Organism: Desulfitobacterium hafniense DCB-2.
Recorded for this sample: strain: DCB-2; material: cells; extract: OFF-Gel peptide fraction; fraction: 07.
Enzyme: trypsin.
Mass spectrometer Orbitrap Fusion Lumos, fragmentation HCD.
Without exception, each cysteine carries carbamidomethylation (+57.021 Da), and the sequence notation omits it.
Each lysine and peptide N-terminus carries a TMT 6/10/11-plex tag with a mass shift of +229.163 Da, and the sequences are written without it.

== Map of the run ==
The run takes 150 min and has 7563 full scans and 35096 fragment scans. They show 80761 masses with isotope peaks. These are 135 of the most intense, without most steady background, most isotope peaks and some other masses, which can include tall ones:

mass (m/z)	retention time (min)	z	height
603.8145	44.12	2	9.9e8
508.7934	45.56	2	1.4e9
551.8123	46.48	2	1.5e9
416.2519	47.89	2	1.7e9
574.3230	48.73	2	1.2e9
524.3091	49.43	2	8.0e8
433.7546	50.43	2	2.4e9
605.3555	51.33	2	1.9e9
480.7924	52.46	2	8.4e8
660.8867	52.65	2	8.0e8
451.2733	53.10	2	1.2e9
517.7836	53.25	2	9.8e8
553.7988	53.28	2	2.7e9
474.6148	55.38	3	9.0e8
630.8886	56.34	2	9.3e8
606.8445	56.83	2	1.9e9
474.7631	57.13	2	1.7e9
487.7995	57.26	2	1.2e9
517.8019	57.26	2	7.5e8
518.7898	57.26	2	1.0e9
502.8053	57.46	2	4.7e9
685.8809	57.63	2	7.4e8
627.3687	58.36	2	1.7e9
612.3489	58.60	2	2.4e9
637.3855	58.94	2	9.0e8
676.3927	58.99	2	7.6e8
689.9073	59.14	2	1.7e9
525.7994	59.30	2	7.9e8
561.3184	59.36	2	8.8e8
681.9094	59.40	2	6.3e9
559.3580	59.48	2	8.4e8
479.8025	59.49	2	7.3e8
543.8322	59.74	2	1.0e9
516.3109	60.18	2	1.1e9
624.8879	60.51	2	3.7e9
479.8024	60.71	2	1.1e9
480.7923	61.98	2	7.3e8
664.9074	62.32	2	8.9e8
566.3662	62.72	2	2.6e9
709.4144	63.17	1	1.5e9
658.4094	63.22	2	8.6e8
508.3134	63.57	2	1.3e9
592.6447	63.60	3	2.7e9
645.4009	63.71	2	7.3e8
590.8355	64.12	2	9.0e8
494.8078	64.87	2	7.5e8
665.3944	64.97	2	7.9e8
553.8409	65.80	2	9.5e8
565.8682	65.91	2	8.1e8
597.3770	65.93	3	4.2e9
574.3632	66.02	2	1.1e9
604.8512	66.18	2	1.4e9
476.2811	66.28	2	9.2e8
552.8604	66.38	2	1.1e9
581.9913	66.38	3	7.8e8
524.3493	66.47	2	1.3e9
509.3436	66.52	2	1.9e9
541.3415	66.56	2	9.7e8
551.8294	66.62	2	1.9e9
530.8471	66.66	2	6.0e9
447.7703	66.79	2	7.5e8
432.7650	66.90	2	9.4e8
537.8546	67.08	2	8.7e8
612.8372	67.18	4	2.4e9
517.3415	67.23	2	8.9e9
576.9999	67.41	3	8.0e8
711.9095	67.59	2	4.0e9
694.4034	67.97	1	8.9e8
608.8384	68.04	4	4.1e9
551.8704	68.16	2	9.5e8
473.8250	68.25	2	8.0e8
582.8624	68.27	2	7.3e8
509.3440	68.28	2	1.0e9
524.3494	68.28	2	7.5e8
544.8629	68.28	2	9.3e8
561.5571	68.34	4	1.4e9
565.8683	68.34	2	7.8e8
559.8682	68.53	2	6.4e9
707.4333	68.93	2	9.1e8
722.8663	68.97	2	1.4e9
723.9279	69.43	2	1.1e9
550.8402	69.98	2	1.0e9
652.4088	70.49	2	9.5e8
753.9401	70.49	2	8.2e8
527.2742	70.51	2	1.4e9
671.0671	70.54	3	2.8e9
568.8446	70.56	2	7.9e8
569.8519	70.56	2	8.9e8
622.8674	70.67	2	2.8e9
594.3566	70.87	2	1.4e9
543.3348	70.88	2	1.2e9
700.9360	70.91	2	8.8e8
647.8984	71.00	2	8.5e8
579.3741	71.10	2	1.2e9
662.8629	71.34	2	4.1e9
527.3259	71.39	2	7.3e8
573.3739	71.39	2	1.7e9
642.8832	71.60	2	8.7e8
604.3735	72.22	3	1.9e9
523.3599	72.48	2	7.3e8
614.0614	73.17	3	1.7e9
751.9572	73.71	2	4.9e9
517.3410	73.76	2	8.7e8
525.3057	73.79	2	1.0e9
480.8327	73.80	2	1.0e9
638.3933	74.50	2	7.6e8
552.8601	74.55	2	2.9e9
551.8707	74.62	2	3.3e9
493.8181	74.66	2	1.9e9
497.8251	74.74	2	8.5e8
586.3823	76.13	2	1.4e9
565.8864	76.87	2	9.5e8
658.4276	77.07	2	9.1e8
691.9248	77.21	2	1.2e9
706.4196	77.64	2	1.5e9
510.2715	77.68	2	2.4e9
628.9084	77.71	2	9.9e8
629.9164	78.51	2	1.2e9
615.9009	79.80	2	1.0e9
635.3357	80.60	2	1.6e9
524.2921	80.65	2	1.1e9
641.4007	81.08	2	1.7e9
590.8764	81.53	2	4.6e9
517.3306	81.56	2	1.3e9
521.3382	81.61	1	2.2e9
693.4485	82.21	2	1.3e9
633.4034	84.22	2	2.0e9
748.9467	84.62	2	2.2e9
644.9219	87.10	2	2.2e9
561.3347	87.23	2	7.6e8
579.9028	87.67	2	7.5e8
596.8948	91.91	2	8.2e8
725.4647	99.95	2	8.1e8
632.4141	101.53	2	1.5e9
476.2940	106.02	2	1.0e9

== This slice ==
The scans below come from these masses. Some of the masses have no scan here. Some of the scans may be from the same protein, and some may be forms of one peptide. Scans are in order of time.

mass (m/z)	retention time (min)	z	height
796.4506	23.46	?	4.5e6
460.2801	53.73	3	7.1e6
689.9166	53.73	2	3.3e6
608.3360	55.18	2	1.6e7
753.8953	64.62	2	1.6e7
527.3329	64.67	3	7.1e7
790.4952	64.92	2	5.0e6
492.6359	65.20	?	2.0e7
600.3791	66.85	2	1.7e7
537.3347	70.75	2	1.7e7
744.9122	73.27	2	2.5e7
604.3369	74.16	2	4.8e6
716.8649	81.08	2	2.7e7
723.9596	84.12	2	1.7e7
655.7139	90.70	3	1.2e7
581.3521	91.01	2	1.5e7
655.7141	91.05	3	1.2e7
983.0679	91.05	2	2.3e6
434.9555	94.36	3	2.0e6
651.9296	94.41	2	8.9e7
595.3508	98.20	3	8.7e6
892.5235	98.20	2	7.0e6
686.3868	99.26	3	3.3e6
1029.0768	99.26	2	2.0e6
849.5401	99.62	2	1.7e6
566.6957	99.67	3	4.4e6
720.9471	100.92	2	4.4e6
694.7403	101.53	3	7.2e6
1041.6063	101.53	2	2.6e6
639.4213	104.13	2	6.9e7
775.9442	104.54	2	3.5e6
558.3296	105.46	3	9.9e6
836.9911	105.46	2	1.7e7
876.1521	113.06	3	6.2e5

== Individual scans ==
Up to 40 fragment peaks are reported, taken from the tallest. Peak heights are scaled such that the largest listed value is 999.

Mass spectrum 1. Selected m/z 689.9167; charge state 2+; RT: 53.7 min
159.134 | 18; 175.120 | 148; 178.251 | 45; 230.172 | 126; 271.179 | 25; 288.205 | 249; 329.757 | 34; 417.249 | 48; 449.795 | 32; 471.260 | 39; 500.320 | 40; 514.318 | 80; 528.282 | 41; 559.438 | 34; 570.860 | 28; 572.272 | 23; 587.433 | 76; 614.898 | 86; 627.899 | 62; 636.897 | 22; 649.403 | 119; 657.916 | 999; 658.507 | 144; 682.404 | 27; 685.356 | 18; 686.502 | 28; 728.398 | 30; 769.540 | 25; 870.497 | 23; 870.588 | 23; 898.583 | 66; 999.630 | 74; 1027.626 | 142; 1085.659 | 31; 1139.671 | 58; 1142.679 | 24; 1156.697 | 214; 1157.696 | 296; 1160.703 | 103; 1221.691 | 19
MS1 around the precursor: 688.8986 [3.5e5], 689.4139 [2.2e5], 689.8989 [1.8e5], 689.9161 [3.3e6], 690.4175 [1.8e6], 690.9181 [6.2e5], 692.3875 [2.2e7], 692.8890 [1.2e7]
What each peak is: y1 at 175.120; tag ion at 230.172; y2-NH3 at 271.179; y2 at 288.205; y3 at 417.249; y4-H2O at 528.282; a1 at 559.438; b1 at 587.433; precursor-CH4SO++ at 657.916; a2 at 658.507; b2 at 686.502; y6-CH4SO at 728.398; b3-CH4SO at 769.540; b4-CH4SO at 898.583; b5-CH4SO at 1027.626
Call: KVM(+15.99)EEIR (prob. 99%)
Protein: ATPase AAA-2 domain protein (Dhaf_0389, B8G1T3)

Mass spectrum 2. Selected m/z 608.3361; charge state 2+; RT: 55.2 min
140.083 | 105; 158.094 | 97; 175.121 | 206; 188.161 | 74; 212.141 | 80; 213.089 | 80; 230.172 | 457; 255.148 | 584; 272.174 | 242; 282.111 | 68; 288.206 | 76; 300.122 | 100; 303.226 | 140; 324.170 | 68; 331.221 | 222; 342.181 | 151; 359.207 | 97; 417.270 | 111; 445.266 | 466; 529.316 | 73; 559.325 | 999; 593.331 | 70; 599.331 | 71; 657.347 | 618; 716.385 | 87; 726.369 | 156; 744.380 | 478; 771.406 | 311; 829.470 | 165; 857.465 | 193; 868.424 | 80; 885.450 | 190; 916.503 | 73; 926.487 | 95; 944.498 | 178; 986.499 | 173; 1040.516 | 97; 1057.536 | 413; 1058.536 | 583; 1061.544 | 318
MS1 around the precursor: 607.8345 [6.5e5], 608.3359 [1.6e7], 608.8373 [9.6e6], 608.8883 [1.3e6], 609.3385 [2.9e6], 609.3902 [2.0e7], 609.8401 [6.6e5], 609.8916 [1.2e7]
What each peak is: y1-NH3 at 158.094; y1 at 175.121; internal PD at 213.089; tag ion at 230.172; y2-NH3 at 255.148; y2 at 272.174; internal PDS-H2O at 282.111; internal PDS at 300.122; a1 at 303.226; b1 at 331.221; y3-NH3 at 342.181; y3 at 359.207; a2 at 417.270; b2 at 445.266; y5 at 559.325; precursor-H2O++ at 599.331; b4 at 657.347; a5 at 716.385; b5-H2O at 726.369; b5 at 744.380; y7 at 771.406; a6 at 829.470; b6 at 857.465; y8-NH3 at 868.424; y8 at 885.450; a7 at 916.503; b7-H2O at 926.487; b7 at 944.498
Call: TNPDSLSPR (prob. 99%)
Protein: Branched-chain-amino-acid aminotransferase (ilvE, B8FU94)

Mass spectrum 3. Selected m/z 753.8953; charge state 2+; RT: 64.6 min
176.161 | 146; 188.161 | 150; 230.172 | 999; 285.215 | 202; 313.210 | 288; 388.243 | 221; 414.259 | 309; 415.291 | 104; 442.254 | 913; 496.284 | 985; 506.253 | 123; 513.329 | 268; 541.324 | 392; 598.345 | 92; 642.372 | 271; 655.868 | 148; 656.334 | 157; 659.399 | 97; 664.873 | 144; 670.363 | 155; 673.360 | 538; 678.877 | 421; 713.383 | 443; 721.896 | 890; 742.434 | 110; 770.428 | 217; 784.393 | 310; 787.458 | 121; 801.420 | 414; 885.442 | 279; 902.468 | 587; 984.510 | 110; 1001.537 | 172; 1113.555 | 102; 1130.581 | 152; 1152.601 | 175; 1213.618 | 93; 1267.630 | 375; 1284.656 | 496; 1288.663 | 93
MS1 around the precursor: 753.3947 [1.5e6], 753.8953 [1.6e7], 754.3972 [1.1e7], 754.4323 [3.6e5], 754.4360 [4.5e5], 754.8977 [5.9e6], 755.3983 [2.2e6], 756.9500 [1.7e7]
What each peak is: none made
Call: unassigned

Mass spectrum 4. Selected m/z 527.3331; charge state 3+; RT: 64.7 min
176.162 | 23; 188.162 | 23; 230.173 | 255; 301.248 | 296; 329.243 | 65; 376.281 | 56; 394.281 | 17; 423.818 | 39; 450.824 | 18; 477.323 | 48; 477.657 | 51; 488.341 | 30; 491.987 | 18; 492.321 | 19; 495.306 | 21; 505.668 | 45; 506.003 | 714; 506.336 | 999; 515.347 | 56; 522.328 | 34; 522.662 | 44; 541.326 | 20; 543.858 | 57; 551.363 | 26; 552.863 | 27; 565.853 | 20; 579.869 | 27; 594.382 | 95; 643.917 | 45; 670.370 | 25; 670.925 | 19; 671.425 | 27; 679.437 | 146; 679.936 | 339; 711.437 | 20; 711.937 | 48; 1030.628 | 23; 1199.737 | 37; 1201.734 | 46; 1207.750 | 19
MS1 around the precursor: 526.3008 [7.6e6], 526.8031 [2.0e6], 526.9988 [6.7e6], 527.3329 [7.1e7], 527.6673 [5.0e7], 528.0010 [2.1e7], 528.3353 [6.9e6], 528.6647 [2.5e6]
What each peak is: tag ion at 230.173; a1 at 301.248; b1 at 329.243; y1 at 376.281; y3++ at 423.818; y4++ at 488.341; precursor-CH4SO+++ at 506.003; precursor-CH4SO+++ isotope at 506.336; b3-CH4SO at 541.326; y5-H2O++ at 543.858; y5++ at 552.863; b4-CH4SO at 670.370
Call: VM(+15.99)EELKK (prob. 90%)
Protein: ATPase AAA-2 domain protein (Dhaf_0389, B8G1T3)

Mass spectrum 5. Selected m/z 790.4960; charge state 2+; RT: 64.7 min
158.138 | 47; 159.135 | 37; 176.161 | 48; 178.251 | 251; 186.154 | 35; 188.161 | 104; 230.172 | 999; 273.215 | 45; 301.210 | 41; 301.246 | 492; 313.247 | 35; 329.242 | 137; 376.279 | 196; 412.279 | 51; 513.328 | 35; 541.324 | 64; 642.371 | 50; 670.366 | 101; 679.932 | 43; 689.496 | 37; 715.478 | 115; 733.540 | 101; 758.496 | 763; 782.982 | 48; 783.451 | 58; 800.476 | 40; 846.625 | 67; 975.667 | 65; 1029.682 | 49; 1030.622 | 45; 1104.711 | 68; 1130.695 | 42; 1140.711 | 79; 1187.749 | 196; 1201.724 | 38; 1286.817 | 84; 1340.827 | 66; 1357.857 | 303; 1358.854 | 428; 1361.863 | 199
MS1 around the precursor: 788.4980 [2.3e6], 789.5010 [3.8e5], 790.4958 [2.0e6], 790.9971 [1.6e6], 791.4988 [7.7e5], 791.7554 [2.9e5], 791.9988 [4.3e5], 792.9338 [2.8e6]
What each peak is: tag ion at 230.172; a1 at 301.246; b1 at 329.242; y1 at 376.279; b2-CH4SO at 412.279; b3-CH4SO at 541.324; b4-CH4SO at 670.366; y2 at 733.540; precursor-CH4SO++ at 758.496; b5-CH4SO at 783.451; y3 at 846.625; y4 at 975.667; y5 at 1104.711; b6-CH4SO at 1140.711; y6-CH4SO at 1187.749
Call: VM(+15.99)EELKK (prob. 99%)
Protein: ATPase AAA-2 domain protein (Dhaf_0389, B8G1T3)

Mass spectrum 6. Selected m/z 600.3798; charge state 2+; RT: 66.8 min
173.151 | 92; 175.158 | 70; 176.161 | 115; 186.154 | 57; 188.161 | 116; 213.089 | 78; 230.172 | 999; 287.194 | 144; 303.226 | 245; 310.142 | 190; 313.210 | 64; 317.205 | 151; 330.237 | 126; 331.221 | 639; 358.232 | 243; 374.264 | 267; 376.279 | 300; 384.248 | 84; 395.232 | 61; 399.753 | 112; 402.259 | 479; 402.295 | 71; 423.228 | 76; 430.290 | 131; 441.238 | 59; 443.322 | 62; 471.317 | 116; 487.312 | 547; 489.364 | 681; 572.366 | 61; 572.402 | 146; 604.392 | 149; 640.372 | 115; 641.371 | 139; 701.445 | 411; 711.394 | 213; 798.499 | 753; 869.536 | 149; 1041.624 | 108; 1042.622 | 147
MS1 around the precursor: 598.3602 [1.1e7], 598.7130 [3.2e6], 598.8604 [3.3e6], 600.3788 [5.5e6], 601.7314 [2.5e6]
What each peak is: internal PD at 213.089; tag ion at 230.172; a1 at 303.226; internal PPD at 310.142; b1 at 331.221; a2 at 374.264; y1 at 376.279; b2-H2O at 384.248; y5++ at 399.753; b2 at 402.259; internal PPDL at 423.228; a3 at 471.317; y2 at 489.364; y3 at 604.392; y4 at 701.445; b5 at 711.394; y5 at 798.499; y6 at 869.536
Call: TAPPDLK (prob. 99%)
Protein: ATPase AAA-2 domain protein (Dhaf_0389, B8G1T3)

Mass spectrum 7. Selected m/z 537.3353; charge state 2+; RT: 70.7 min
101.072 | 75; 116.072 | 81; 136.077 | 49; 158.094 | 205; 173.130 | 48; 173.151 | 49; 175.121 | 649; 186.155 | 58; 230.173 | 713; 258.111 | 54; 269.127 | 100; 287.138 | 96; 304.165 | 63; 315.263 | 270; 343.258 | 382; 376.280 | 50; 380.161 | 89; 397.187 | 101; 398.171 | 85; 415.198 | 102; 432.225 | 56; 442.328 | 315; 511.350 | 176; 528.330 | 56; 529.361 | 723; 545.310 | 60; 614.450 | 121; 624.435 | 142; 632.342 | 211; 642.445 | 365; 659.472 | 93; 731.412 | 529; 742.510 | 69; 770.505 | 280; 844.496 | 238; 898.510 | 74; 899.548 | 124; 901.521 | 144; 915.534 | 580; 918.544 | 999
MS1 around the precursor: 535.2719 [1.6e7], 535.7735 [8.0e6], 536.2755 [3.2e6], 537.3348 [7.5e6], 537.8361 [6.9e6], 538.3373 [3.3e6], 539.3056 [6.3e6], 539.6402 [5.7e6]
What each peak is: imm(Q) at 101.072; y1-NH3 at 158.094; y1 at 175.121; tag ion at 230.173; internal QE at 258.111; y2-NH3 at 287.138; y2 at 304.165; a1 at 315.263; b1 at 343.258; y3-NH3 at 415.198; y3 at 432.225; b2 at 442.328; b3-H2O at 511.350; precursor-H2O++ at 528.330; b3 at 529.361; y4 at 545.310; a4 at 614.450; b4-H2O at 624.435; y5 at 632.342; b4 at 642.445; y6 at 731.412; a5 at 742.510; b5 at 770.505; b6 at 899.548
Call: IVSLQER (prob. 99%)
Protein: Metal dependent phosphohydrolase (Dhaf_3139, B8G0A1)

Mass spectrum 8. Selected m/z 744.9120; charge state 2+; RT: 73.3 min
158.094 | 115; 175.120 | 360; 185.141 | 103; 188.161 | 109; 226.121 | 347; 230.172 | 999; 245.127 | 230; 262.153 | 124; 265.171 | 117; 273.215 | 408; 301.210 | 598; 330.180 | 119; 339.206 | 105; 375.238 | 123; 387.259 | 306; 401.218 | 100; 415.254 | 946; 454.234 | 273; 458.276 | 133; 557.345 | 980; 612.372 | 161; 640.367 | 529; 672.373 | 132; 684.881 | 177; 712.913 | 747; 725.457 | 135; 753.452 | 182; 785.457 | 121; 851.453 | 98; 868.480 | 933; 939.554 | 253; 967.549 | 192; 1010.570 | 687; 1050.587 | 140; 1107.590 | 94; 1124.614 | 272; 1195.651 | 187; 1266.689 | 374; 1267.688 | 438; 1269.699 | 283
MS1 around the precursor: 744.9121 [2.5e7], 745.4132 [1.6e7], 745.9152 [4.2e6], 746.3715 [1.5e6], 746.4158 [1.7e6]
What each peak is: y1-NH3 at 158.094; y1 at 175.120; internal PQ at 226.121; tag ion at 230.172; y2-NH3 at 245.127; y2 at 262.153; a1 at 273.215; b1 at 301.210; internal PQI at 339.206; y3 at 375.238; a2 at 387.259; b2 at 415.254; internal PQID at 454.234; y4-CH4SO at 458.276; y5-CH4SO at 557.345; a4 at 612.372; b4 at 640.367; y6-CH4SO at 672.373; precursor-CH4SO++ at 712.913; a5 at 725.457; b5 at 753.452; y7-CH4SO at 785.457; b6-NH3 at 851.453; b6 at 868.480; a7 at 939.554; b7 at 967.549; y9-CH4SO at 1010.570; b8-CH4SO at 1050.587; y10-CH4SO at 1124.614
Call: ANPQIDVM(+15.99)ISR (prob. 99%)
Protein: Methyl-accepting chemotaxis sensory transducer (Dhaf_4636, B8FXN6)

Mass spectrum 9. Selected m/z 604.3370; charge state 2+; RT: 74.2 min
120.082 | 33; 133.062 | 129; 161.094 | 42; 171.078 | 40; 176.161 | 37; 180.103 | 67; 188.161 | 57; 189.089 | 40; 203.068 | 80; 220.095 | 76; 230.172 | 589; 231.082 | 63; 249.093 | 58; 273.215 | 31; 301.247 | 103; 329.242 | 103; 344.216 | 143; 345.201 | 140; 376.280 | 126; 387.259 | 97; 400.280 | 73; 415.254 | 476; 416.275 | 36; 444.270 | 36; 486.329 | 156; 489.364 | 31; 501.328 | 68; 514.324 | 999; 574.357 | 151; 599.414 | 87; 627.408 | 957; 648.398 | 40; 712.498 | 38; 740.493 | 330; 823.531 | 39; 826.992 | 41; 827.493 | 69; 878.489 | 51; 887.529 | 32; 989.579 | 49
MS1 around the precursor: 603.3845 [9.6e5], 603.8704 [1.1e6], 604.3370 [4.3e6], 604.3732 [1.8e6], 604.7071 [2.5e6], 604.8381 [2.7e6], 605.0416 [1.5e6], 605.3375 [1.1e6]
What each peak is: y1 at 133.062; internal TS-CO at 161.094; internal TS-H2O at 171.078; internal TS at 189.089; y2-NH3 at 203.068; y2 at 220.095; tag ion at 230.172; internal M(+15.99)T-H2O at 231.082; internal M(+15.99)T at 249.093; b1 at 344.216; a2 at 387.259; b2 at 415.254; a3 at 486.329; b3 at 514.324; a4 at 599.414; b4 at 627.408; a5 at 712.498; b5 at 740.493; b6-CH4SO at 823.531; b6 at 887.529
Call: NAVIIM(+15.99)TSN (prob. 99%)
Protein: ATPase AAA-2 domain protein (Dhaf_0389, B8G1T3)

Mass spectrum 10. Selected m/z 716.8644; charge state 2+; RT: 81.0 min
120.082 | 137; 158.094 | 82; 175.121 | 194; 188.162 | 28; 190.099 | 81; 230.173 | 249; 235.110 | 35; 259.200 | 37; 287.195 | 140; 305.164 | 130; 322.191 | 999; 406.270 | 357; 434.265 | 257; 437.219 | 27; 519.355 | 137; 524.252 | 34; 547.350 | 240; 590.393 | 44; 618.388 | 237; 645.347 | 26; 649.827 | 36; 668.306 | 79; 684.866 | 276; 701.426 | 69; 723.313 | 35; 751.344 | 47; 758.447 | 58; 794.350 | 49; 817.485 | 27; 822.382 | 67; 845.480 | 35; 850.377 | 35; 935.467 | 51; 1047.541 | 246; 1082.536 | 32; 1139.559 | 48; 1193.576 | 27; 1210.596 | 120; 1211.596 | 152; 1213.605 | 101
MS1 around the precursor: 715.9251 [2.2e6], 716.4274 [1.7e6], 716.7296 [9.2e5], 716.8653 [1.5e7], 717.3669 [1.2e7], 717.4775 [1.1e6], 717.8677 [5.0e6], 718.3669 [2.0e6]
What each peak is: imm(F) at 120.082; y1-NH3 at 158.094; y1 at 175.121; tag ion at 230.173; a1 at 259.200; b1 at 287.195; y2-NH3 at 305.164; y2 at 322.191; a2 at 406.270; b2 at 434.265; y3 at 437.219; a3 at 519.355; y4 at 524.252; b3 at 547.350; a4 at 590.393; b4 at 618.388; y6 at 668.306; precursor-CH4SO++ at 684.866; b5-CH4SO at 701.426; y7-CH4SO at 751.344; b6-CH4SO at 758.447; y8-CH4SO at 822.382; b7-CH4SO at 845.480; y9-CH4SO at 935.467; b9-CH4SO at 1047.541; y10-CH4SO at 1082.536
Call: GFLAM(+15.99)GSSDFR (prob. 99%)
Protein: Methyl-accepting chemotaxis sensory transducer (Dhaf_4636, B8FXN6)

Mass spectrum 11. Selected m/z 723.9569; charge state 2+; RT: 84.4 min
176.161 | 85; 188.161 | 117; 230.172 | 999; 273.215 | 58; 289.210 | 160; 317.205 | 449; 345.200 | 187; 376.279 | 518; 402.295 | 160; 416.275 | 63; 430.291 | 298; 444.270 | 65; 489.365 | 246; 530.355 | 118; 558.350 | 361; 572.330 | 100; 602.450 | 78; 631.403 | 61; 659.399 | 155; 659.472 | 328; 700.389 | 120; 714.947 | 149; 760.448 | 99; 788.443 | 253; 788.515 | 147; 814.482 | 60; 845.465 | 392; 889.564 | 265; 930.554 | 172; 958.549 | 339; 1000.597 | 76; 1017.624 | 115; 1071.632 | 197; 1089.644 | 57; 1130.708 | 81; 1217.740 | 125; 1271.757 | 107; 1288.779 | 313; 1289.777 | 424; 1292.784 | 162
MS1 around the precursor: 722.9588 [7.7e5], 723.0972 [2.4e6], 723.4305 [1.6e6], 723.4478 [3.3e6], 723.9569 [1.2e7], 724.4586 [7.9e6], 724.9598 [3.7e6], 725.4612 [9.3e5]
What each peak is: tag ion at 230.172; a1 at 289.210; b1 at 317.205; y1 at 376.279; a2 at 402.295; b2 at 430.291; y2 at 489.365; a3 at 530.355; b3 at 558.350; y3 at 602.450; a4 at 631.403; b4 at 659.399; y4 at 659.472; precursor-H2O++ at 714.947; a5 at 760.448; b5 at 788.443; y5 at 788.515; b6 at 845.465; y6 at 889.564; a7 at 930.554; b7 at 958.549; y7-NH3 at 1000.597; y7 at 1017.624; b8 at 1071.632; y8 at 1130.708
Call: SLQTEGLLK (prob. 99%)
Protein: ATPase AAA-2 domain protein (Dhaf_0389, B8G1T3)

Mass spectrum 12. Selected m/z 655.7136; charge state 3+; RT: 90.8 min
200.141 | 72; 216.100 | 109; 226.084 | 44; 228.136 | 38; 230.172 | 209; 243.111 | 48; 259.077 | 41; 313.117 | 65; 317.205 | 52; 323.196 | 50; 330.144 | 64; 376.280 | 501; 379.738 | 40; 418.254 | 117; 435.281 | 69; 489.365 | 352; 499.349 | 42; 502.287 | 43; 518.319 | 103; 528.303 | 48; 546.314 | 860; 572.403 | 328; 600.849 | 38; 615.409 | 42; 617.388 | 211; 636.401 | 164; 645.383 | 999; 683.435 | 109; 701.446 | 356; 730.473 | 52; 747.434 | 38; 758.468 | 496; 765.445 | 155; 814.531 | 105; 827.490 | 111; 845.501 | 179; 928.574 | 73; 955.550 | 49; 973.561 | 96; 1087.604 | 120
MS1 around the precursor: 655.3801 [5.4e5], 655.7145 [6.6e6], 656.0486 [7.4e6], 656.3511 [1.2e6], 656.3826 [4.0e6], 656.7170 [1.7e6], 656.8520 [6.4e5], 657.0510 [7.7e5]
What each peak is: internal QV-CO at 200.141; internal SQ at 216.100; internal QV at 228.136; tag ion at 230.172; internal QN at 243.111; b1 at 317.205; internal SQN at 330.144; y1 at 376.280; b2 at 418.254; y2 at 489.365; a3 at 518.319; b3-H2O at 528.303; b3 at 546.314; y3-CH4SO at 572.403; a4 at 617.388; y3 at 636.401; b4 at 645.383; y4-CH4SO at 701.446; a5 at 730.473; y4-H2O at 747.434; b5 at 758.468; y4 at 765.445; y5-CH4SO at 814.531; b6-H2O at 827.490; b6 at 845.501; y6-CH4SO at 928.574; b7-H2O at 955.550; b7 at 973.561; b8 at 1087.604
Call: STQVLSQNLEM(+15.99)LK (prob. 99%)
Protein: Methyl-accepting chemotaxis sensory transducer (Dhaf_4636, B8FXN6)

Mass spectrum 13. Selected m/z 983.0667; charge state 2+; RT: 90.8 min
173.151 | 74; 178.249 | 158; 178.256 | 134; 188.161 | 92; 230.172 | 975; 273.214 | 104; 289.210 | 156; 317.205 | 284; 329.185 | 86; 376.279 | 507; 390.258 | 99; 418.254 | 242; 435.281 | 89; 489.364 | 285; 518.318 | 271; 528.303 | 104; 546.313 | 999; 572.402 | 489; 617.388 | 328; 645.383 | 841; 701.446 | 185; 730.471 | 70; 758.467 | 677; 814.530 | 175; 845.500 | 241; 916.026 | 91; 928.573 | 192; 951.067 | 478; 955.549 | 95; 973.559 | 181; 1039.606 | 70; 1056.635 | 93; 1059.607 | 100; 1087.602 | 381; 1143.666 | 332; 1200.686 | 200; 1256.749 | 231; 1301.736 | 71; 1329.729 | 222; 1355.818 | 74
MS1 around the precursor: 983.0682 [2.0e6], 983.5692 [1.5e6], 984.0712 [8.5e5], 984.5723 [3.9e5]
The same neutral mass as scan 12, in a different charge state and at about the same time. Recurring here: scan 12's b3, b4, b5, b6, b7, b8, y1 and y2.
What each peak is: tag ion at 230.172; a1 at 289.210; b1 at 317.205; internal TQV at 329.185; y1 at 376.279; a2 at 390.258; b2 at 418.254; y2 at 489.364; a3 at 518.318; b3-H2O at 528.303; b3 at 546.313; y3-CH4SO at 572.402; a4 at 617.388; b4 at 645.383; y4-CH4SO at 701.446; a5 at 730.471; b5 at 758.467; y5-CH4SO at 814.530; b6 at 845.500; y6-CH4SO at 928.573; precursor-CH4SO++ at 951.067; b7-H2O at 955.549; b7 at 973.559; y7-CH4SO at 1056.635; a8 at 1059.607; b8 at 1087.602; y8-CH4SO at 1143.666; b9 at 1200.686; y9-CH4SO at 1256.749; a10 at 1301.736; b10 at 1329.729; y10-CH4SO at 1355.818
Call: STQVLSQNLEM(+15.99)LK (prob. 99%)
Protein: Methyl-accepting chemotaxis sensory transducer (Dhaf_4636, B8FXN6)

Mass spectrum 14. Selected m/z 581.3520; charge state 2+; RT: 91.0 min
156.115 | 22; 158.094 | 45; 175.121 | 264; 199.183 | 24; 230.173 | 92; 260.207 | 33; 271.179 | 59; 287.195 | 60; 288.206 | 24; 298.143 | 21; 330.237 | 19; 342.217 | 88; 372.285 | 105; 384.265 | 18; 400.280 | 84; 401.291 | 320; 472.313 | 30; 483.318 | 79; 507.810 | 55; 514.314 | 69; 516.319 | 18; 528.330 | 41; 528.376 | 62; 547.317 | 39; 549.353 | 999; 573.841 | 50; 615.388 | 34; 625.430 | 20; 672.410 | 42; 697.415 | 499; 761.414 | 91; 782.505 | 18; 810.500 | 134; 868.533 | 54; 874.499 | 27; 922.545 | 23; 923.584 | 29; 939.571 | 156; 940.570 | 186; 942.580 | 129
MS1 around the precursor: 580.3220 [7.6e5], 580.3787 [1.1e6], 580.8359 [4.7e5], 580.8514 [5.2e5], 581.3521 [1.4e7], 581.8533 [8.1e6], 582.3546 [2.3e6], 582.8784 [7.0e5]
What each peak is: y1-NH3 at 158.094; y1 at 175.121; tag ion at 230.173; y2-NH3 at 271.179; b1 at 287.195; y2 at 288.206; a2 at 372.285; y3-NH3 at 384.265; b2 at 400.280; y3 at 401.291; b3-CH4SO at 483.318; y4 at 516.319; b3 at 547.317; precursor-CH4SO++ at 549.353; y5 at 615.388; b5-CH4SO at 697.415; b5 at 761.414; b6-CH4SO at 810.500; b6 at 874.499; b7-CH4SO at 923.584
Call: GLM(+15.99)VDLLR (prob. 99%)
Protein: Methyl-accepting chemotaxis sensory transducer (Dhaf_4636, B8FXN6)

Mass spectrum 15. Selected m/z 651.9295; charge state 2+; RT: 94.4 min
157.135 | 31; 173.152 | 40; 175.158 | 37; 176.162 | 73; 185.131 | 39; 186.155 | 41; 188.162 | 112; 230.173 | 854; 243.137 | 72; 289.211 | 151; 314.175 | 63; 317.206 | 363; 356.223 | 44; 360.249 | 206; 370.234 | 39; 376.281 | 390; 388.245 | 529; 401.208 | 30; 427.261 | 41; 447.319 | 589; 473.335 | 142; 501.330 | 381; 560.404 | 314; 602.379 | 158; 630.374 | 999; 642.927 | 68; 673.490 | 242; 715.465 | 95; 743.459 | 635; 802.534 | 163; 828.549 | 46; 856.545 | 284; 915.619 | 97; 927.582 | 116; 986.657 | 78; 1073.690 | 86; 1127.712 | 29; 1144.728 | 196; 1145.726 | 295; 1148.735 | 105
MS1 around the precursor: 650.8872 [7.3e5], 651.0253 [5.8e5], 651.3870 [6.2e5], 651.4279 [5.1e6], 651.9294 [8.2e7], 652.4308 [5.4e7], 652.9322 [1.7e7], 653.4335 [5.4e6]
What each peak is: internal AL-CO at 157.135; internal AL at 185.131; tag ion at 230.173; internal LE at 243.137; a1 at 289.211; internal ALE at 314.175; b1 at 317.206; internal LEL at 356.223; a2 at 360.249; b2-H2O at 370.234; y1 at 376.281; b2 at 388.245; internal ALEL at 427.261; y2 at 447.319; a3 at 473.335; b3 at 501.330; y3 at 560.404; a4 at 602.379; b4 at 630.374; precursor-H2O++ at 642.927; y4 at 673.490; a5 at 715.465; b5 at 743.459; y5 at 802.534; a6 at 828.549; b6 at 856.545; y6 at 915.619; b7 at 927.582; y7 at 986.657
Call: SALELIAK (prob. 99%)
Protein: ATPase AAA-2 domain protein (Dhaf_0389, B8G1T3)

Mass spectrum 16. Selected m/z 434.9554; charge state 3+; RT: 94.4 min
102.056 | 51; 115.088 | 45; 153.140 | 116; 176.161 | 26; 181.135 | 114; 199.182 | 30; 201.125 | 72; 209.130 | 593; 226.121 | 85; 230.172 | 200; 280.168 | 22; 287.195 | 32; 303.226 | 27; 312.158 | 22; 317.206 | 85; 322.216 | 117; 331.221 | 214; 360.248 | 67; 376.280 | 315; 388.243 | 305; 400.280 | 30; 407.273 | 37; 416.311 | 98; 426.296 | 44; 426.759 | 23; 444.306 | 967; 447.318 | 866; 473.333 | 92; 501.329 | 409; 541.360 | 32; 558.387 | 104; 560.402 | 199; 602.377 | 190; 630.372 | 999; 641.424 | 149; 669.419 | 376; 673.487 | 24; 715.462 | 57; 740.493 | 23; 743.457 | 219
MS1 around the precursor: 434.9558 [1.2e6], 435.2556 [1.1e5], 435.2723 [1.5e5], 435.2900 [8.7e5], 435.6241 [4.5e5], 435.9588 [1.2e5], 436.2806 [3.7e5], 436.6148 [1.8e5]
The same neutral mass as scan 15, in a different charge state and at about the same time. The peaks in common include scan 15's b2, b3, b4, b5, y1, y2, y3 and y4.
What each peak is: imm(E) at 102.056; tag ion at 230.172; b1 at 317.206; a2 at 360.248; y1 at 376.280; b2 at 388.243; y2 at 447.318; a3 at 473.333; b3 at 501.329; y3 at 560.402; a4 at 602.377; b4 at 630.372; y4 at 673.487; a5 at 715.462; b5 at 743.457
Call: SALELIAK (prob. 99%)
Protein: ATPase AAA-2 domain protein (Dhaf_0389, B8G1T3)

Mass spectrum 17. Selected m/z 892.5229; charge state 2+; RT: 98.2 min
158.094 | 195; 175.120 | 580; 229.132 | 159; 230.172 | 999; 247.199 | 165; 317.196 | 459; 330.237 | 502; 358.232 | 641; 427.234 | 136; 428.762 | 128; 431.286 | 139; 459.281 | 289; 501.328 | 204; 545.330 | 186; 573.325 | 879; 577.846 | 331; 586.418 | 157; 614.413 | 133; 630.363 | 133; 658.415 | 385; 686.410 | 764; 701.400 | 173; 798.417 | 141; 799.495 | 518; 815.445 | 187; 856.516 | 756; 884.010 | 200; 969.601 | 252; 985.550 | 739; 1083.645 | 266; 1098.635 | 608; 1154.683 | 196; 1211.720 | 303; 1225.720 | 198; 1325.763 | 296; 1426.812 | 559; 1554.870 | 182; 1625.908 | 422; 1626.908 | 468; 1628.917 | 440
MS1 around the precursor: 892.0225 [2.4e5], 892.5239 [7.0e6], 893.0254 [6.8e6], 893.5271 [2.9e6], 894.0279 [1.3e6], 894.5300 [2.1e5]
What each peak is: y1-NH3 at 158.094; y1 at 175.120; y2-NH3 at 229.132; tag ion at 230.172; y3 at 317.196; a1 at 330.237; b1 at 358.232; a2 at 431.286; b2 at 459.281; a3 at 545.330; b3 at 573.325; y6 at 630.363; a4 at 658.415; b4 at 686.410; y7 at 701.400; y8-NH3 at 798.417; b5 at 799.495; y8 at 815.445; b6 at 856.516; precursor-NH3++ at 884.010; b7 at 969.601; y10 at 985.550; b8 at 1083.645; y11 at 1098.635; b9 at 1154.683; y12 at 1211.720; b10 at 1225.720; y13 at 1325.763; y14 at 1426.812
Call: QTNLLGLNAAIEAAR (prob. 99%)
Protein: Methyl-accepting chemotaxis sensory transducer (Dhaf_4636, B8FXN6)

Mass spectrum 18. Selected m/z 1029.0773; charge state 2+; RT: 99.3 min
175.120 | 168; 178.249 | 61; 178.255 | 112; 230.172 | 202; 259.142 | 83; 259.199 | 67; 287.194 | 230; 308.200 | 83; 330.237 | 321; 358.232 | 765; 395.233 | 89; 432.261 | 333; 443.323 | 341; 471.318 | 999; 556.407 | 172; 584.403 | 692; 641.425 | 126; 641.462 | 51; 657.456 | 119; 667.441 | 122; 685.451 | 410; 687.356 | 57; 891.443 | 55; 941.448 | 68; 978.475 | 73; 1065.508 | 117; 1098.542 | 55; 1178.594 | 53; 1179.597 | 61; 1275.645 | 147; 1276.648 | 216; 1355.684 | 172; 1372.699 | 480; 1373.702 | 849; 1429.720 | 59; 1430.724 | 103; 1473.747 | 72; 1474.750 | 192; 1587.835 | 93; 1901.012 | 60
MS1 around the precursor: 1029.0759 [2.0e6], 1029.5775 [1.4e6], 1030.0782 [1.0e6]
What each peak is: y1 at 175.120; tag ion at 230.172; y2-NH3 at 259.142; a1 at 259.199; b1 at 287.194; internal PPL at 308.200; a2 at 330.237; b2 at 358.232; internal PPLS at 395.233; y4 at 432.261; a3 at 443.323; b3 at 471.318; a4 at 556.407; b4 at 584.403; a5 at 657.456; b5-H2O at 667.441; b5 at 685.451; y8 at 891.443; y9 at 978.475; y10 at 1065.508; y11 at 1178.594; y11 isotope at 1179.597; y12 at 1275.645; y12 isotope at 1276.648; y13-NH3 at 1355.684; y13 at 1372.699; y14 at 1473.747
Call: GALLTPPLSSGCLEGVTR (prob. 99%)
Protein: Branched-chain-amino-acid aminotransferase (ilvE, B8FU94)

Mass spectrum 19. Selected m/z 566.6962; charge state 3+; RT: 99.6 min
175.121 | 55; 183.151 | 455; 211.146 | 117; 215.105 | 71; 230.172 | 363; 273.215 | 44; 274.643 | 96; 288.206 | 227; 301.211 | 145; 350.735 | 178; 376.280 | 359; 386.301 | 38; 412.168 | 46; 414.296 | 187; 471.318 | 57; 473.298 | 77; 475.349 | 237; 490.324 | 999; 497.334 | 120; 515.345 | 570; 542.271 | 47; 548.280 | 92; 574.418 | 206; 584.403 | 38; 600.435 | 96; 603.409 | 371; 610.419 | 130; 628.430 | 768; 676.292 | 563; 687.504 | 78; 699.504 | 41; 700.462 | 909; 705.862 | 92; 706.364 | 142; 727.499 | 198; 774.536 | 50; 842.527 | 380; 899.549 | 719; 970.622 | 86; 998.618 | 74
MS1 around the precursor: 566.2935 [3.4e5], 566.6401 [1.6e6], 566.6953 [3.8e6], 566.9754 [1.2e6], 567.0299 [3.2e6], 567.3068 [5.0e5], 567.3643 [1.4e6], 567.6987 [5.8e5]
What each peak is: internal PI-CO at 183.151; internal PI at 211.146; internal VD at 215.105; tag ion at 230.172; a1 at 273.215; b1 at 301.211; y4++ at 350.735; y1 at 376.280; a2 at 386.301; b2 at 414.296; y2-NH3 at 473.298; y2 at 490.324; b3-H2O at 497.334; b3 at 515.345; a4 at 600.435; y3 at 603.409; b4-H2O at 610.419; b4 at 628.430; a5 at 699.504; y4 at 700.462; b5 at 727.499; b6 at 842.527; b7 at 899.549; a8 at 970.622; b8 at 998.618
Call: ALTLVDGVPINK (prob. 99%)
Protein: Branched-chain-amino-acid aminotransferase (ilvE, B8FU94)

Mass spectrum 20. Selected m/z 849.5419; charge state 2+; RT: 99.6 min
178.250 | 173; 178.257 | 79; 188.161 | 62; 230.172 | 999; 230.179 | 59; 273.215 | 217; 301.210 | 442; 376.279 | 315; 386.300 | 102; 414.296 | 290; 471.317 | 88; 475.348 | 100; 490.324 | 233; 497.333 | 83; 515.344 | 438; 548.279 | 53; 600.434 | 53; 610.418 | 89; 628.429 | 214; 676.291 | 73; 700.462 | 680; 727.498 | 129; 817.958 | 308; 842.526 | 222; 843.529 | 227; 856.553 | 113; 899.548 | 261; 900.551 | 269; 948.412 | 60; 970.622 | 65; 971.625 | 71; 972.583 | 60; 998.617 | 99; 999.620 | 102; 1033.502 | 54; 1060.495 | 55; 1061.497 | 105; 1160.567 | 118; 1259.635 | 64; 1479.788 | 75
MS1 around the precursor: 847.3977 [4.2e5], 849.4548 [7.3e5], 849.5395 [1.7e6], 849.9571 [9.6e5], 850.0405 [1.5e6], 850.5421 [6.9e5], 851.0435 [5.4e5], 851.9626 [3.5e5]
The same neutral mass as scan 19, at another charge and at about the same time. Recurring here: scan 19's b4, b5, b6, b7, b8, y1, y2 and y4.
What each peak is: tag ion at 230.172; a1 at 273.215; b1 at 301.210; y1 at 376.279; a2 at 386.300; b2 at 414.296; y2 at 490.324; b3-H2O at 497.333; b3 at 515.344; a4 at 600.434; b4-H2O at 610.418; b4 at 628.429; y4 at 700.462; b5 at 727.498; b6 at 842.526; b6 isotope at 843.529; y6 at 856.553; b7 at 899.548; b7 isotope at 900.551; a8 at 970.622; a8 isotope at 971.625; b8 at 998.617; b8 isotope at 999.620
Call: ALTLVDGVPINK (prob. 99%)
Protein: Branched-chain-amino-acid aminotransferase (ilvE, B8FU94)

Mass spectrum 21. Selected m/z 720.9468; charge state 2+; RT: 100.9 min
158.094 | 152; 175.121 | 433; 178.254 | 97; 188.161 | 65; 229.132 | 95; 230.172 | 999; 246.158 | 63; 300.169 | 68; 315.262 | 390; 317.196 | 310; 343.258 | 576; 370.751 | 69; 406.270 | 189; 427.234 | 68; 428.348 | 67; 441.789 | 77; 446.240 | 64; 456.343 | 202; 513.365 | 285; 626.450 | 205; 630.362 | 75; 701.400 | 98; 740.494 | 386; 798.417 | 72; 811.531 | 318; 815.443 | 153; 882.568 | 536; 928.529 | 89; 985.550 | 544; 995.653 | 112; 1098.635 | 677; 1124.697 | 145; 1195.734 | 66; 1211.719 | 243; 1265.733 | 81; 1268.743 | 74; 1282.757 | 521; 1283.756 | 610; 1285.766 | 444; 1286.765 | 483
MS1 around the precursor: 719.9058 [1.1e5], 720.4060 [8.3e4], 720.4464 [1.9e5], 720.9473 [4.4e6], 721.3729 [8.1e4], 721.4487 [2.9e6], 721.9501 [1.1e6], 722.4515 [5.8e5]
Compared with scan 17, the neutral mass is about 343.15 Da lighter. The peaks in common include that scan's y1, y3, y6, y7, y8, y10 and y11. Shifted by that mass: scan 17's b4 to 343.258 (b1 here), b5 to 456.343 (b2 here), b6 to 513.365 (b3 here), b7 to 626.450 (b4 here), b8 to 740.494 (b5 here).
What each peak is: y1-NH3 at 158.094; y1 at 175.121; y2-NH3 at 229.132; tag ion at 230.172; y2 at 246.158; y3-NH3 at 300.169; a1 at 315.262; y3 at 317.196; b1 at 343.258; a2 at 428.348; y4 at 446.240; b2 at 456.343; b3 at 513.365; b4 at 626.450; y6 at 630.362; y7 at 701.400; b5 at 740.494; y8-NH3 at 798.417; b6 at 811.531; y8 at 815.443; b7 at 882.568; y9 at 928.529; y10 at 985.550; b8 at 995.653; y11 at 1098.635; b9 at 1124.697; b10 at 1195.734
Call: LLGLNAAIEAAR (prob. 99%)
Protein: Methyl-accepting chemotaxis sensory transducer (Dhaf_4636, B8FXN6)

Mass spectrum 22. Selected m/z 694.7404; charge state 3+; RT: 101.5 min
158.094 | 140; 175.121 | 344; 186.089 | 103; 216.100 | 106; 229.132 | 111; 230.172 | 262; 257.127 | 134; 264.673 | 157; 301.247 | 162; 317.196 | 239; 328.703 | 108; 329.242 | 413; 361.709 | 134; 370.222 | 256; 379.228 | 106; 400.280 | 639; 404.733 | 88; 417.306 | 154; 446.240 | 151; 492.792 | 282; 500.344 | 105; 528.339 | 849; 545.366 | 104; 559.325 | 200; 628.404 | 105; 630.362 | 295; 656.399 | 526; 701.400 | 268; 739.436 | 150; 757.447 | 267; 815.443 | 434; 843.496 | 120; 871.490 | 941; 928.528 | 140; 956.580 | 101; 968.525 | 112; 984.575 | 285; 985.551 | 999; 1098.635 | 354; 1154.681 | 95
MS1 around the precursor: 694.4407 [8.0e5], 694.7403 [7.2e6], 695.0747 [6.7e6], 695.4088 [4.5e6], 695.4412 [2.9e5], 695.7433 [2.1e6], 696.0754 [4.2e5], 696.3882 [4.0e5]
Compared with scan 17, this peptide measures about 298.17 Da heavier. Shared peaks include that scan's y1, y3, y6, y7, y8, y10 and y11. Shifted by that mass: that scan's b1 to 656.399 (b4 here), b2 to 757.447 (b5 here), b3 to 871.490 (b6 here), b4 to 984.575 (b7 here), b6 to 1154.681 (b9 here).
What each peak is: y1-NH3 at 158.094; y1 at 175.121; internal NA at 186.089; internal TN at 216.100; y2-NH3 at 229.132; tag ion at 230.172; internal QQ at 257.127; a1 at 301.247; y3 at 317.196; b1 at 329.242; b2 at 400.280; y4 at 446.240; a3 at 500.344; b3 at 528.339; y5 at 559.325; a4 at 628.404; y6 at 630.362; b4 at 656.399; y7 at 701.400; b5-H2O at 739.436; b5 at 757.447; y8 at 815.443; a6 at 843.496; b6 at 871.490; y9 at 928.528; a7 at 956.580; y10-NH3 at 968.525; b7 at 984.575; y10 at 985.551; y11 at 1098.635; b9 at 1154.681
Call: VAQQTNLLGLNAAIEAAR (prob. 99%)
Protein: Methyl-accepting chemotaxis sensory transducer (Dhaf_4636, B8FXN6)

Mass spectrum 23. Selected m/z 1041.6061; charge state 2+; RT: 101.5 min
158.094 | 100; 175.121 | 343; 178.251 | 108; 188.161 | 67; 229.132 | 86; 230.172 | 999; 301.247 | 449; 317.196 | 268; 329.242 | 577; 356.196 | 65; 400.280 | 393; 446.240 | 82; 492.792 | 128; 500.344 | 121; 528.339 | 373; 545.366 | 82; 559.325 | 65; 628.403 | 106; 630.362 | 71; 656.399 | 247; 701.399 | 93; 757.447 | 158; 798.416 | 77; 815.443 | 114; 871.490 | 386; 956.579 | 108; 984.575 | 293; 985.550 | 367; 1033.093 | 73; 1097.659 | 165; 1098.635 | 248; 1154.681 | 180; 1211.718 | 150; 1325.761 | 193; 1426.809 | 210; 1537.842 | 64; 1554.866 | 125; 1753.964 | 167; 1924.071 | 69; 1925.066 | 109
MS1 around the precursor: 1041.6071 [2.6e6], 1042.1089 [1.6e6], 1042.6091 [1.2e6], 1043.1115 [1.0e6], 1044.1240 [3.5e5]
The same neutral mass as scan 22, in a different charge state and at about the same time. The peaks in common include that scan's y3, y4, y5, y6, y7, y8, y10 and y11.
What each peak is: y1-NH3 at 158.094; y1 at 175.121; y2-NH3 at 229.132; tag ion at 230.172; a1 at 301.247; y3 at 317.196; b1 at 329.242; internal GLNA at 356.196; b2 at 400.280; y4 at 446.240; a3 at 500.344; b3 at 528.339; y5 at 559.325; a4 at 628.403; y6 at 630.362; b4 at 656.399; y7 at 701.399; b5 at 757.447; y8-NH3 at 798.416; y8 at 815.443; b6 at 871.490; a7 at 956.579; b7 at 984.575; y10 at 985.550; precursor-NH3++ at 1033.093; b8 at 1097.659; y11 at 1098.635; b9 at 1154.681; y12 at 1211.718; y13 at 1325.761; y14 at 1426.809; y15-NH3 at 1537.842; y15 at 1554.866; y17 at 1753.964
Call: VAQQTNLLGLNAAIEAAR (prob. 99%)
Protein: Methyl-accepting chemotaxis sensory transducer (Dhaf_4636, B8FXN6)

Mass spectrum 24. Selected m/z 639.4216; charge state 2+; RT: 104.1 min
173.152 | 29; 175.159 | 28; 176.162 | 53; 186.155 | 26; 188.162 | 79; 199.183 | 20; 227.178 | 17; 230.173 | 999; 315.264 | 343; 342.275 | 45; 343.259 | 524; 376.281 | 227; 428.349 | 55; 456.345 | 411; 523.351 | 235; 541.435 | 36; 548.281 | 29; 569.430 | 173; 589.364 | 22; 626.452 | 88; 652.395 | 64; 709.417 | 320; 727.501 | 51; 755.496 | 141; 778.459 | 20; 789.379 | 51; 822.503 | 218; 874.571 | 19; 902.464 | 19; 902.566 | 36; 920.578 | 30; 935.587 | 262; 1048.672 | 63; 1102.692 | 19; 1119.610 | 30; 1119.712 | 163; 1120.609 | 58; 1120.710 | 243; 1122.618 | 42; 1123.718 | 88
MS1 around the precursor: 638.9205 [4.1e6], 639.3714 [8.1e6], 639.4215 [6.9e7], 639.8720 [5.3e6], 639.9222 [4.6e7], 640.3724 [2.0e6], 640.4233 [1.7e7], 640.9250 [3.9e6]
What each peak is: internal LL-CO at 199.183; internal LL at 227.178; tag ion at 230.173; a1 at 315.264; b1 at 343.259; y1 at 376.281; a2 at 428.349; b2 at 456.345; y2 at 523.351; a3 at 541.435; b3 at 569.430; b4 at 626.452; y3 at 652.395; y4 at 709.417; a5 at 727.501; b5 at 755.496; y5 at 822.503; a6 at 874.571; b6 at 902.566; y6 at 935.587
Call: ILLGEFK (prob. 99%)
Protein: ATPase AAA-2 domain protein (Dhaf_0389, B8G1T3)

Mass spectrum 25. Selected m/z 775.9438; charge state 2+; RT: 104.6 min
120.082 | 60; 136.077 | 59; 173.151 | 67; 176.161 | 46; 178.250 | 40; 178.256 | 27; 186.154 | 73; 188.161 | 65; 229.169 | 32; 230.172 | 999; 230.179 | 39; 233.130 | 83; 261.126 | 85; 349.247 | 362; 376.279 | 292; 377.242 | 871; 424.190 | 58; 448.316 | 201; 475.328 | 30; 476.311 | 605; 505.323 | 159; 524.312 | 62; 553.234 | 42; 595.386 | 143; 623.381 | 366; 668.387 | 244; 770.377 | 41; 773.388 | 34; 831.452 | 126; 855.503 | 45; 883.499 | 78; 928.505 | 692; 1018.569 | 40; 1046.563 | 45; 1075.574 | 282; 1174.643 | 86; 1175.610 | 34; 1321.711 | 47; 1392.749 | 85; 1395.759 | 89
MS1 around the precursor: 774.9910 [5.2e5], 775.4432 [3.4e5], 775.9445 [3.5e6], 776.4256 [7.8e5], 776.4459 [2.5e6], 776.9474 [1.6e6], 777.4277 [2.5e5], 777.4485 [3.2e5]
What each peak is: imm(F) at 120.082; imm(Y) at 136.077; tag ion at 230.172; internal PY-CO at 233.130; internal PY at 261.126; a1 at 349.247; y1 at 376.279; b1 at 377.242; internal PYY at 424.190; a2 at 448.316; b2 at 476.311; y2 at 505.323; internal PYYE at 553.234; a3 at 595.386; b3 at 623.381; y3 at 668.387; y4 at 831.452; a5 at 855.503; b5 at 883.499; y5 at 928.505; a6 at 1018.569; b6 at 1046.563; y6 at 1075.574; y7 at 1174.643; b7 at 1175.610
Call: FVFPYYEK (prob. 99%)
Protein: Uroporphyrinogen decarboxylase (URO-D) (Dhaf_2569, B8FV87)

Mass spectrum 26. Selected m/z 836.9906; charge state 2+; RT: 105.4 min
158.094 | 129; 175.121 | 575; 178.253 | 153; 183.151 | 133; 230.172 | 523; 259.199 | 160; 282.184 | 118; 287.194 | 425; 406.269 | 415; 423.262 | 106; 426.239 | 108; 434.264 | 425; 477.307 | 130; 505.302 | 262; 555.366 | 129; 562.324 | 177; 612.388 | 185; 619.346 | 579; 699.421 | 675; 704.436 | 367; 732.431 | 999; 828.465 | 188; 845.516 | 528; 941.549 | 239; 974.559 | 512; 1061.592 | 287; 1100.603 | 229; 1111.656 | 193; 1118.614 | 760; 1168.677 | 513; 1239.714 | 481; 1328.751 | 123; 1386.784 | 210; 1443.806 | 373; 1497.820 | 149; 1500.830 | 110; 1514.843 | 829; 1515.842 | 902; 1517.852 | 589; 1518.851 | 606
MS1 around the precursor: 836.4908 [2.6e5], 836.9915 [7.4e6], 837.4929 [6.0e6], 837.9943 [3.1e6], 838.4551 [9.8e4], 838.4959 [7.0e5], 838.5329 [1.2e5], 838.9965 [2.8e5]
What each peak is: y1-NH3 at 158.094; y1 at 175.121; tag ion at 230.172; a1 at 259.199; internal PLA at 282.184; b1 at 287.194; a2 at 406.269; b2 at 434.264; a3 at 477.307; b3 at 505.302; y5 at 555.366; b4 at 562.324; y6 at 612.388; b5 at 619.346; y7 at 699.421; a6 at 704.436; b6 at 732.431; y8 at 828.465; b7 at 845.516; y9 at 941.549; b8 at 974.559; b9 at 1061.592; b10-H2O at 1100.603; y11 at 1111.656; b10 at 1118.614; y12 at 1168.677; y13 at 1239.714; b12 at 1328.751; y14 at 1386.784
Call: GFAGGLLESGPLAVR (prob. 99%)
Protein: Methyl-accepting chemotaxis sensory transducer (Dhaf_4636, B8FXN6)

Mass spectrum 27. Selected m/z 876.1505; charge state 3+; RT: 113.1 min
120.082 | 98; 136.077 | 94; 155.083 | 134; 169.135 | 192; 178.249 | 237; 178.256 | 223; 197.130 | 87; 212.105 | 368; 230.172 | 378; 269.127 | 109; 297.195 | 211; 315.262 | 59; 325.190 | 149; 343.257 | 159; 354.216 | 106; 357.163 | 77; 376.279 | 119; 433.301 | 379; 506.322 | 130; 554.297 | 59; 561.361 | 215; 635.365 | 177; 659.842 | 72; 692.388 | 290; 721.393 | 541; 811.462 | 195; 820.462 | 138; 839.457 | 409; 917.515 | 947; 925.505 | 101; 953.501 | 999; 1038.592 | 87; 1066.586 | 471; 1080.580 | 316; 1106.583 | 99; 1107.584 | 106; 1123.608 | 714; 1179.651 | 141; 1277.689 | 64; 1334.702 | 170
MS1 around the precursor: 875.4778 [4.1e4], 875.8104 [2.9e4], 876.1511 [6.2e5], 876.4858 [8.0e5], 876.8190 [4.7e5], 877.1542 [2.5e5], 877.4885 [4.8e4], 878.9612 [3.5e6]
What each peak is: imm(F) at 120.082; imm(Y) at 136.077; internal GP at 155.083; internal PV-CO at 169.135; internal PV at 197.130; internal GPG at 212.105; tag ion at 230.172; internal GPGG at 269.127; a1 at 315.262; internal LGPG at 325.190; b1 at 343.257; internal PVC at 357.163; y1 at 376.279; y2 at 433.301; b2 at 506.322; y3 at 561.361; b3 at 635.365; b4 at 692.388; y4 at 721.393; a5 at 811.462; y5 at 820.462; b5 at 839.457; y6 at 917.515; a6 at 925.505; b6 at 953.501; a7 at 1038.592; b7 at 1066.586; y7 at 1080.580; b8-NH3 at 1106.583; b8-NH3 isotope at 1107.584; b8 at 1123.608; y8 at 1179.651; b10 at 1277.689; b11 at 1334.702
Call: LYEGFNLGPGGIVYPVCQGK (prob. 99%)
Protein: Metal dependent phosphohydrolase (Dhaf_3139, B8G0A1)

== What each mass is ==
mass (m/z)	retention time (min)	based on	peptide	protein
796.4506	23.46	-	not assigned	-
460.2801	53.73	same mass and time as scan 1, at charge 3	KVM(+15.99)EEIR	ATPase AAA-2 domain protein (B8G1T3)
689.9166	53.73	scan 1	KVM(+15.99)EEIR	ATPase AAA-2 domain protein (B8G1T3)
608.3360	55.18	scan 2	TNPDSLSPR	ilvE
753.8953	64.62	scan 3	not assigned	-
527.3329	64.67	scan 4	VM(+15.99)EELKK	ATPase AAA-2 domain protein (B8G1T3)
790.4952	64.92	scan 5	VM(+15.99)EELKK	ATPase AAA-2 domain protein (B8G1T3)
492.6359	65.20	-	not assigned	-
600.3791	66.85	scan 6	TAPPDLK	ATPase AAA-2 domain protein (B8G1T3)
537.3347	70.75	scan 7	IVSLQER	Metal dependent phosphohydrolase (B8G0A1)
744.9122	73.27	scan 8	ANPQIDVM(+15.99)ISR	Methyl-accepting chemotaxis sensory transducer (B8FXN6)
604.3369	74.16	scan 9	NAVIIM(+15.99)TSN	ATPase AAA-2 domain protein (B8G1T3)
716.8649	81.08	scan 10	GFLAM(+15.99)GSSDFR	Methyl-accepting chemotaxis sensory transducer (B8FXN6)
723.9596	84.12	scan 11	SLQTEGLLK	ATPase AAA-2 domain protein (B8G1T3)
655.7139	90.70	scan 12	STQVLSQNLEM(+15.99)LK	Methyl-accepting chemotaxis sensory transducer (B8FXN6)
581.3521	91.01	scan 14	GLM(+15.99)VDLLR	Methyl-accepting chemotaxis sensory transducer (B8FXN6)
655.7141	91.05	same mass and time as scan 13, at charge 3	STQVLSQNLEM(+15.99)LK	Methyl-accepting chemotaxis sensory transducer (B8FXN6)
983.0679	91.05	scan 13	STQVLSQNLEM(+15.99)LK	Methyl-accepting chemotaxis sensory transducer (B8FXN6)
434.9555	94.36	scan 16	SALELIAK	ATPase AAA-2 domain protein (B8G1T3)
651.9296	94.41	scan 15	SALELIAK	ATPase AAA-2 domain protein (B8G1T3)
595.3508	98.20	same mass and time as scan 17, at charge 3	QTNLLGLNAAIEAAR	Methyl-accepting chemotaxis sensory transducer (B8FXN6)
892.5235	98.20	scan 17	QTNLLGLNAAIEAAR	Methyl-accepting chemotaxis sensory transducer (B8FXN6)
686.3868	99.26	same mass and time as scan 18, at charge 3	GALLTPPLSSGCLEGVTR	ilvE
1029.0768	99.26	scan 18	GALLTPPLSSGCLEGVTR	ilvE
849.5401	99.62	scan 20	ALTLVDGVPINK	ilvE
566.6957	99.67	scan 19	ALTLVDGVPINK	ilvE
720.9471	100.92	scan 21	LLGLNAAIEAAR	Methyl-accepting chemotaxis sensory transducer (B8FXN6)
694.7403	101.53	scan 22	VAQQTNLLGLNAAIEAAR	Methyl-accepting chemotaxis sensory transducer (B8FXN6)
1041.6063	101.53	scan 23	VAQQTNLLGLNAAIEAAR	Methyl-accepting chemotaxis sensory transducer (B8FXN6)
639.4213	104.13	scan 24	ILLGEFK	ATPase AAA-2 domain protein (B8G1T3)
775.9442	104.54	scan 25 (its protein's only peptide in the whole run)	FVFPYYEK	Uroporphyrinogen decarboxylase (URO-D) (B8FV87) (rests on one peptide)
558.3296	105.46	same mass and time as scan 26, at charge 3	GFAGGLLESGPLAVR	Methyl-accepting chemotaxis sensory transducer (B8FXN6)
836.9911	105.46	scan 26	GFAGGLLESGPLAVR	Methyl-accepting chemotaxis sensory transducer (B8FXN6)
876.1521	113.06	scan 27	LYEGFNLGPGGIVYPVCQGK	Metal dependent phosphohydrolase (B8G0A1)

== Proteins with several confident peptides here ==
- Scans 1, 4, 5, 6, 9, 11, 15, 16 and 24: 7 peptides of ATPase AAA-2 domain protein (Dhaf_0389, B8G1T3). These scans cover residues 271-277, 416-422, 659-667, 697-703, 721-729, 754-761 and 789-795 of its 826 residues.
- Scans 2, 18, 19 and 20: 3 peptides of Branched-chain-amino-acid aminotransferase (ilvE, B8FU94). These scans cover residues 141-149, 196-213 and 281-292 of its 293 residues.
- Scans 7 and 27: 2 peptides of Metal dependent phosphohydrolase (Dhaf_3139, B8G0A1). These scans cover residues 128-147 and 329-335 of its 389 residues.
- Scans 8, 10, 12, 13, 14, 17, 21, 22, 23 and 26: 8 peptides of Methyl-accepting chemotaxis sensory transducer (Dhaf_4636, B8FXN6). These scans cover residues 44-62, 101-111, 157-171, 257-274 and 334-346 of its 356 residues.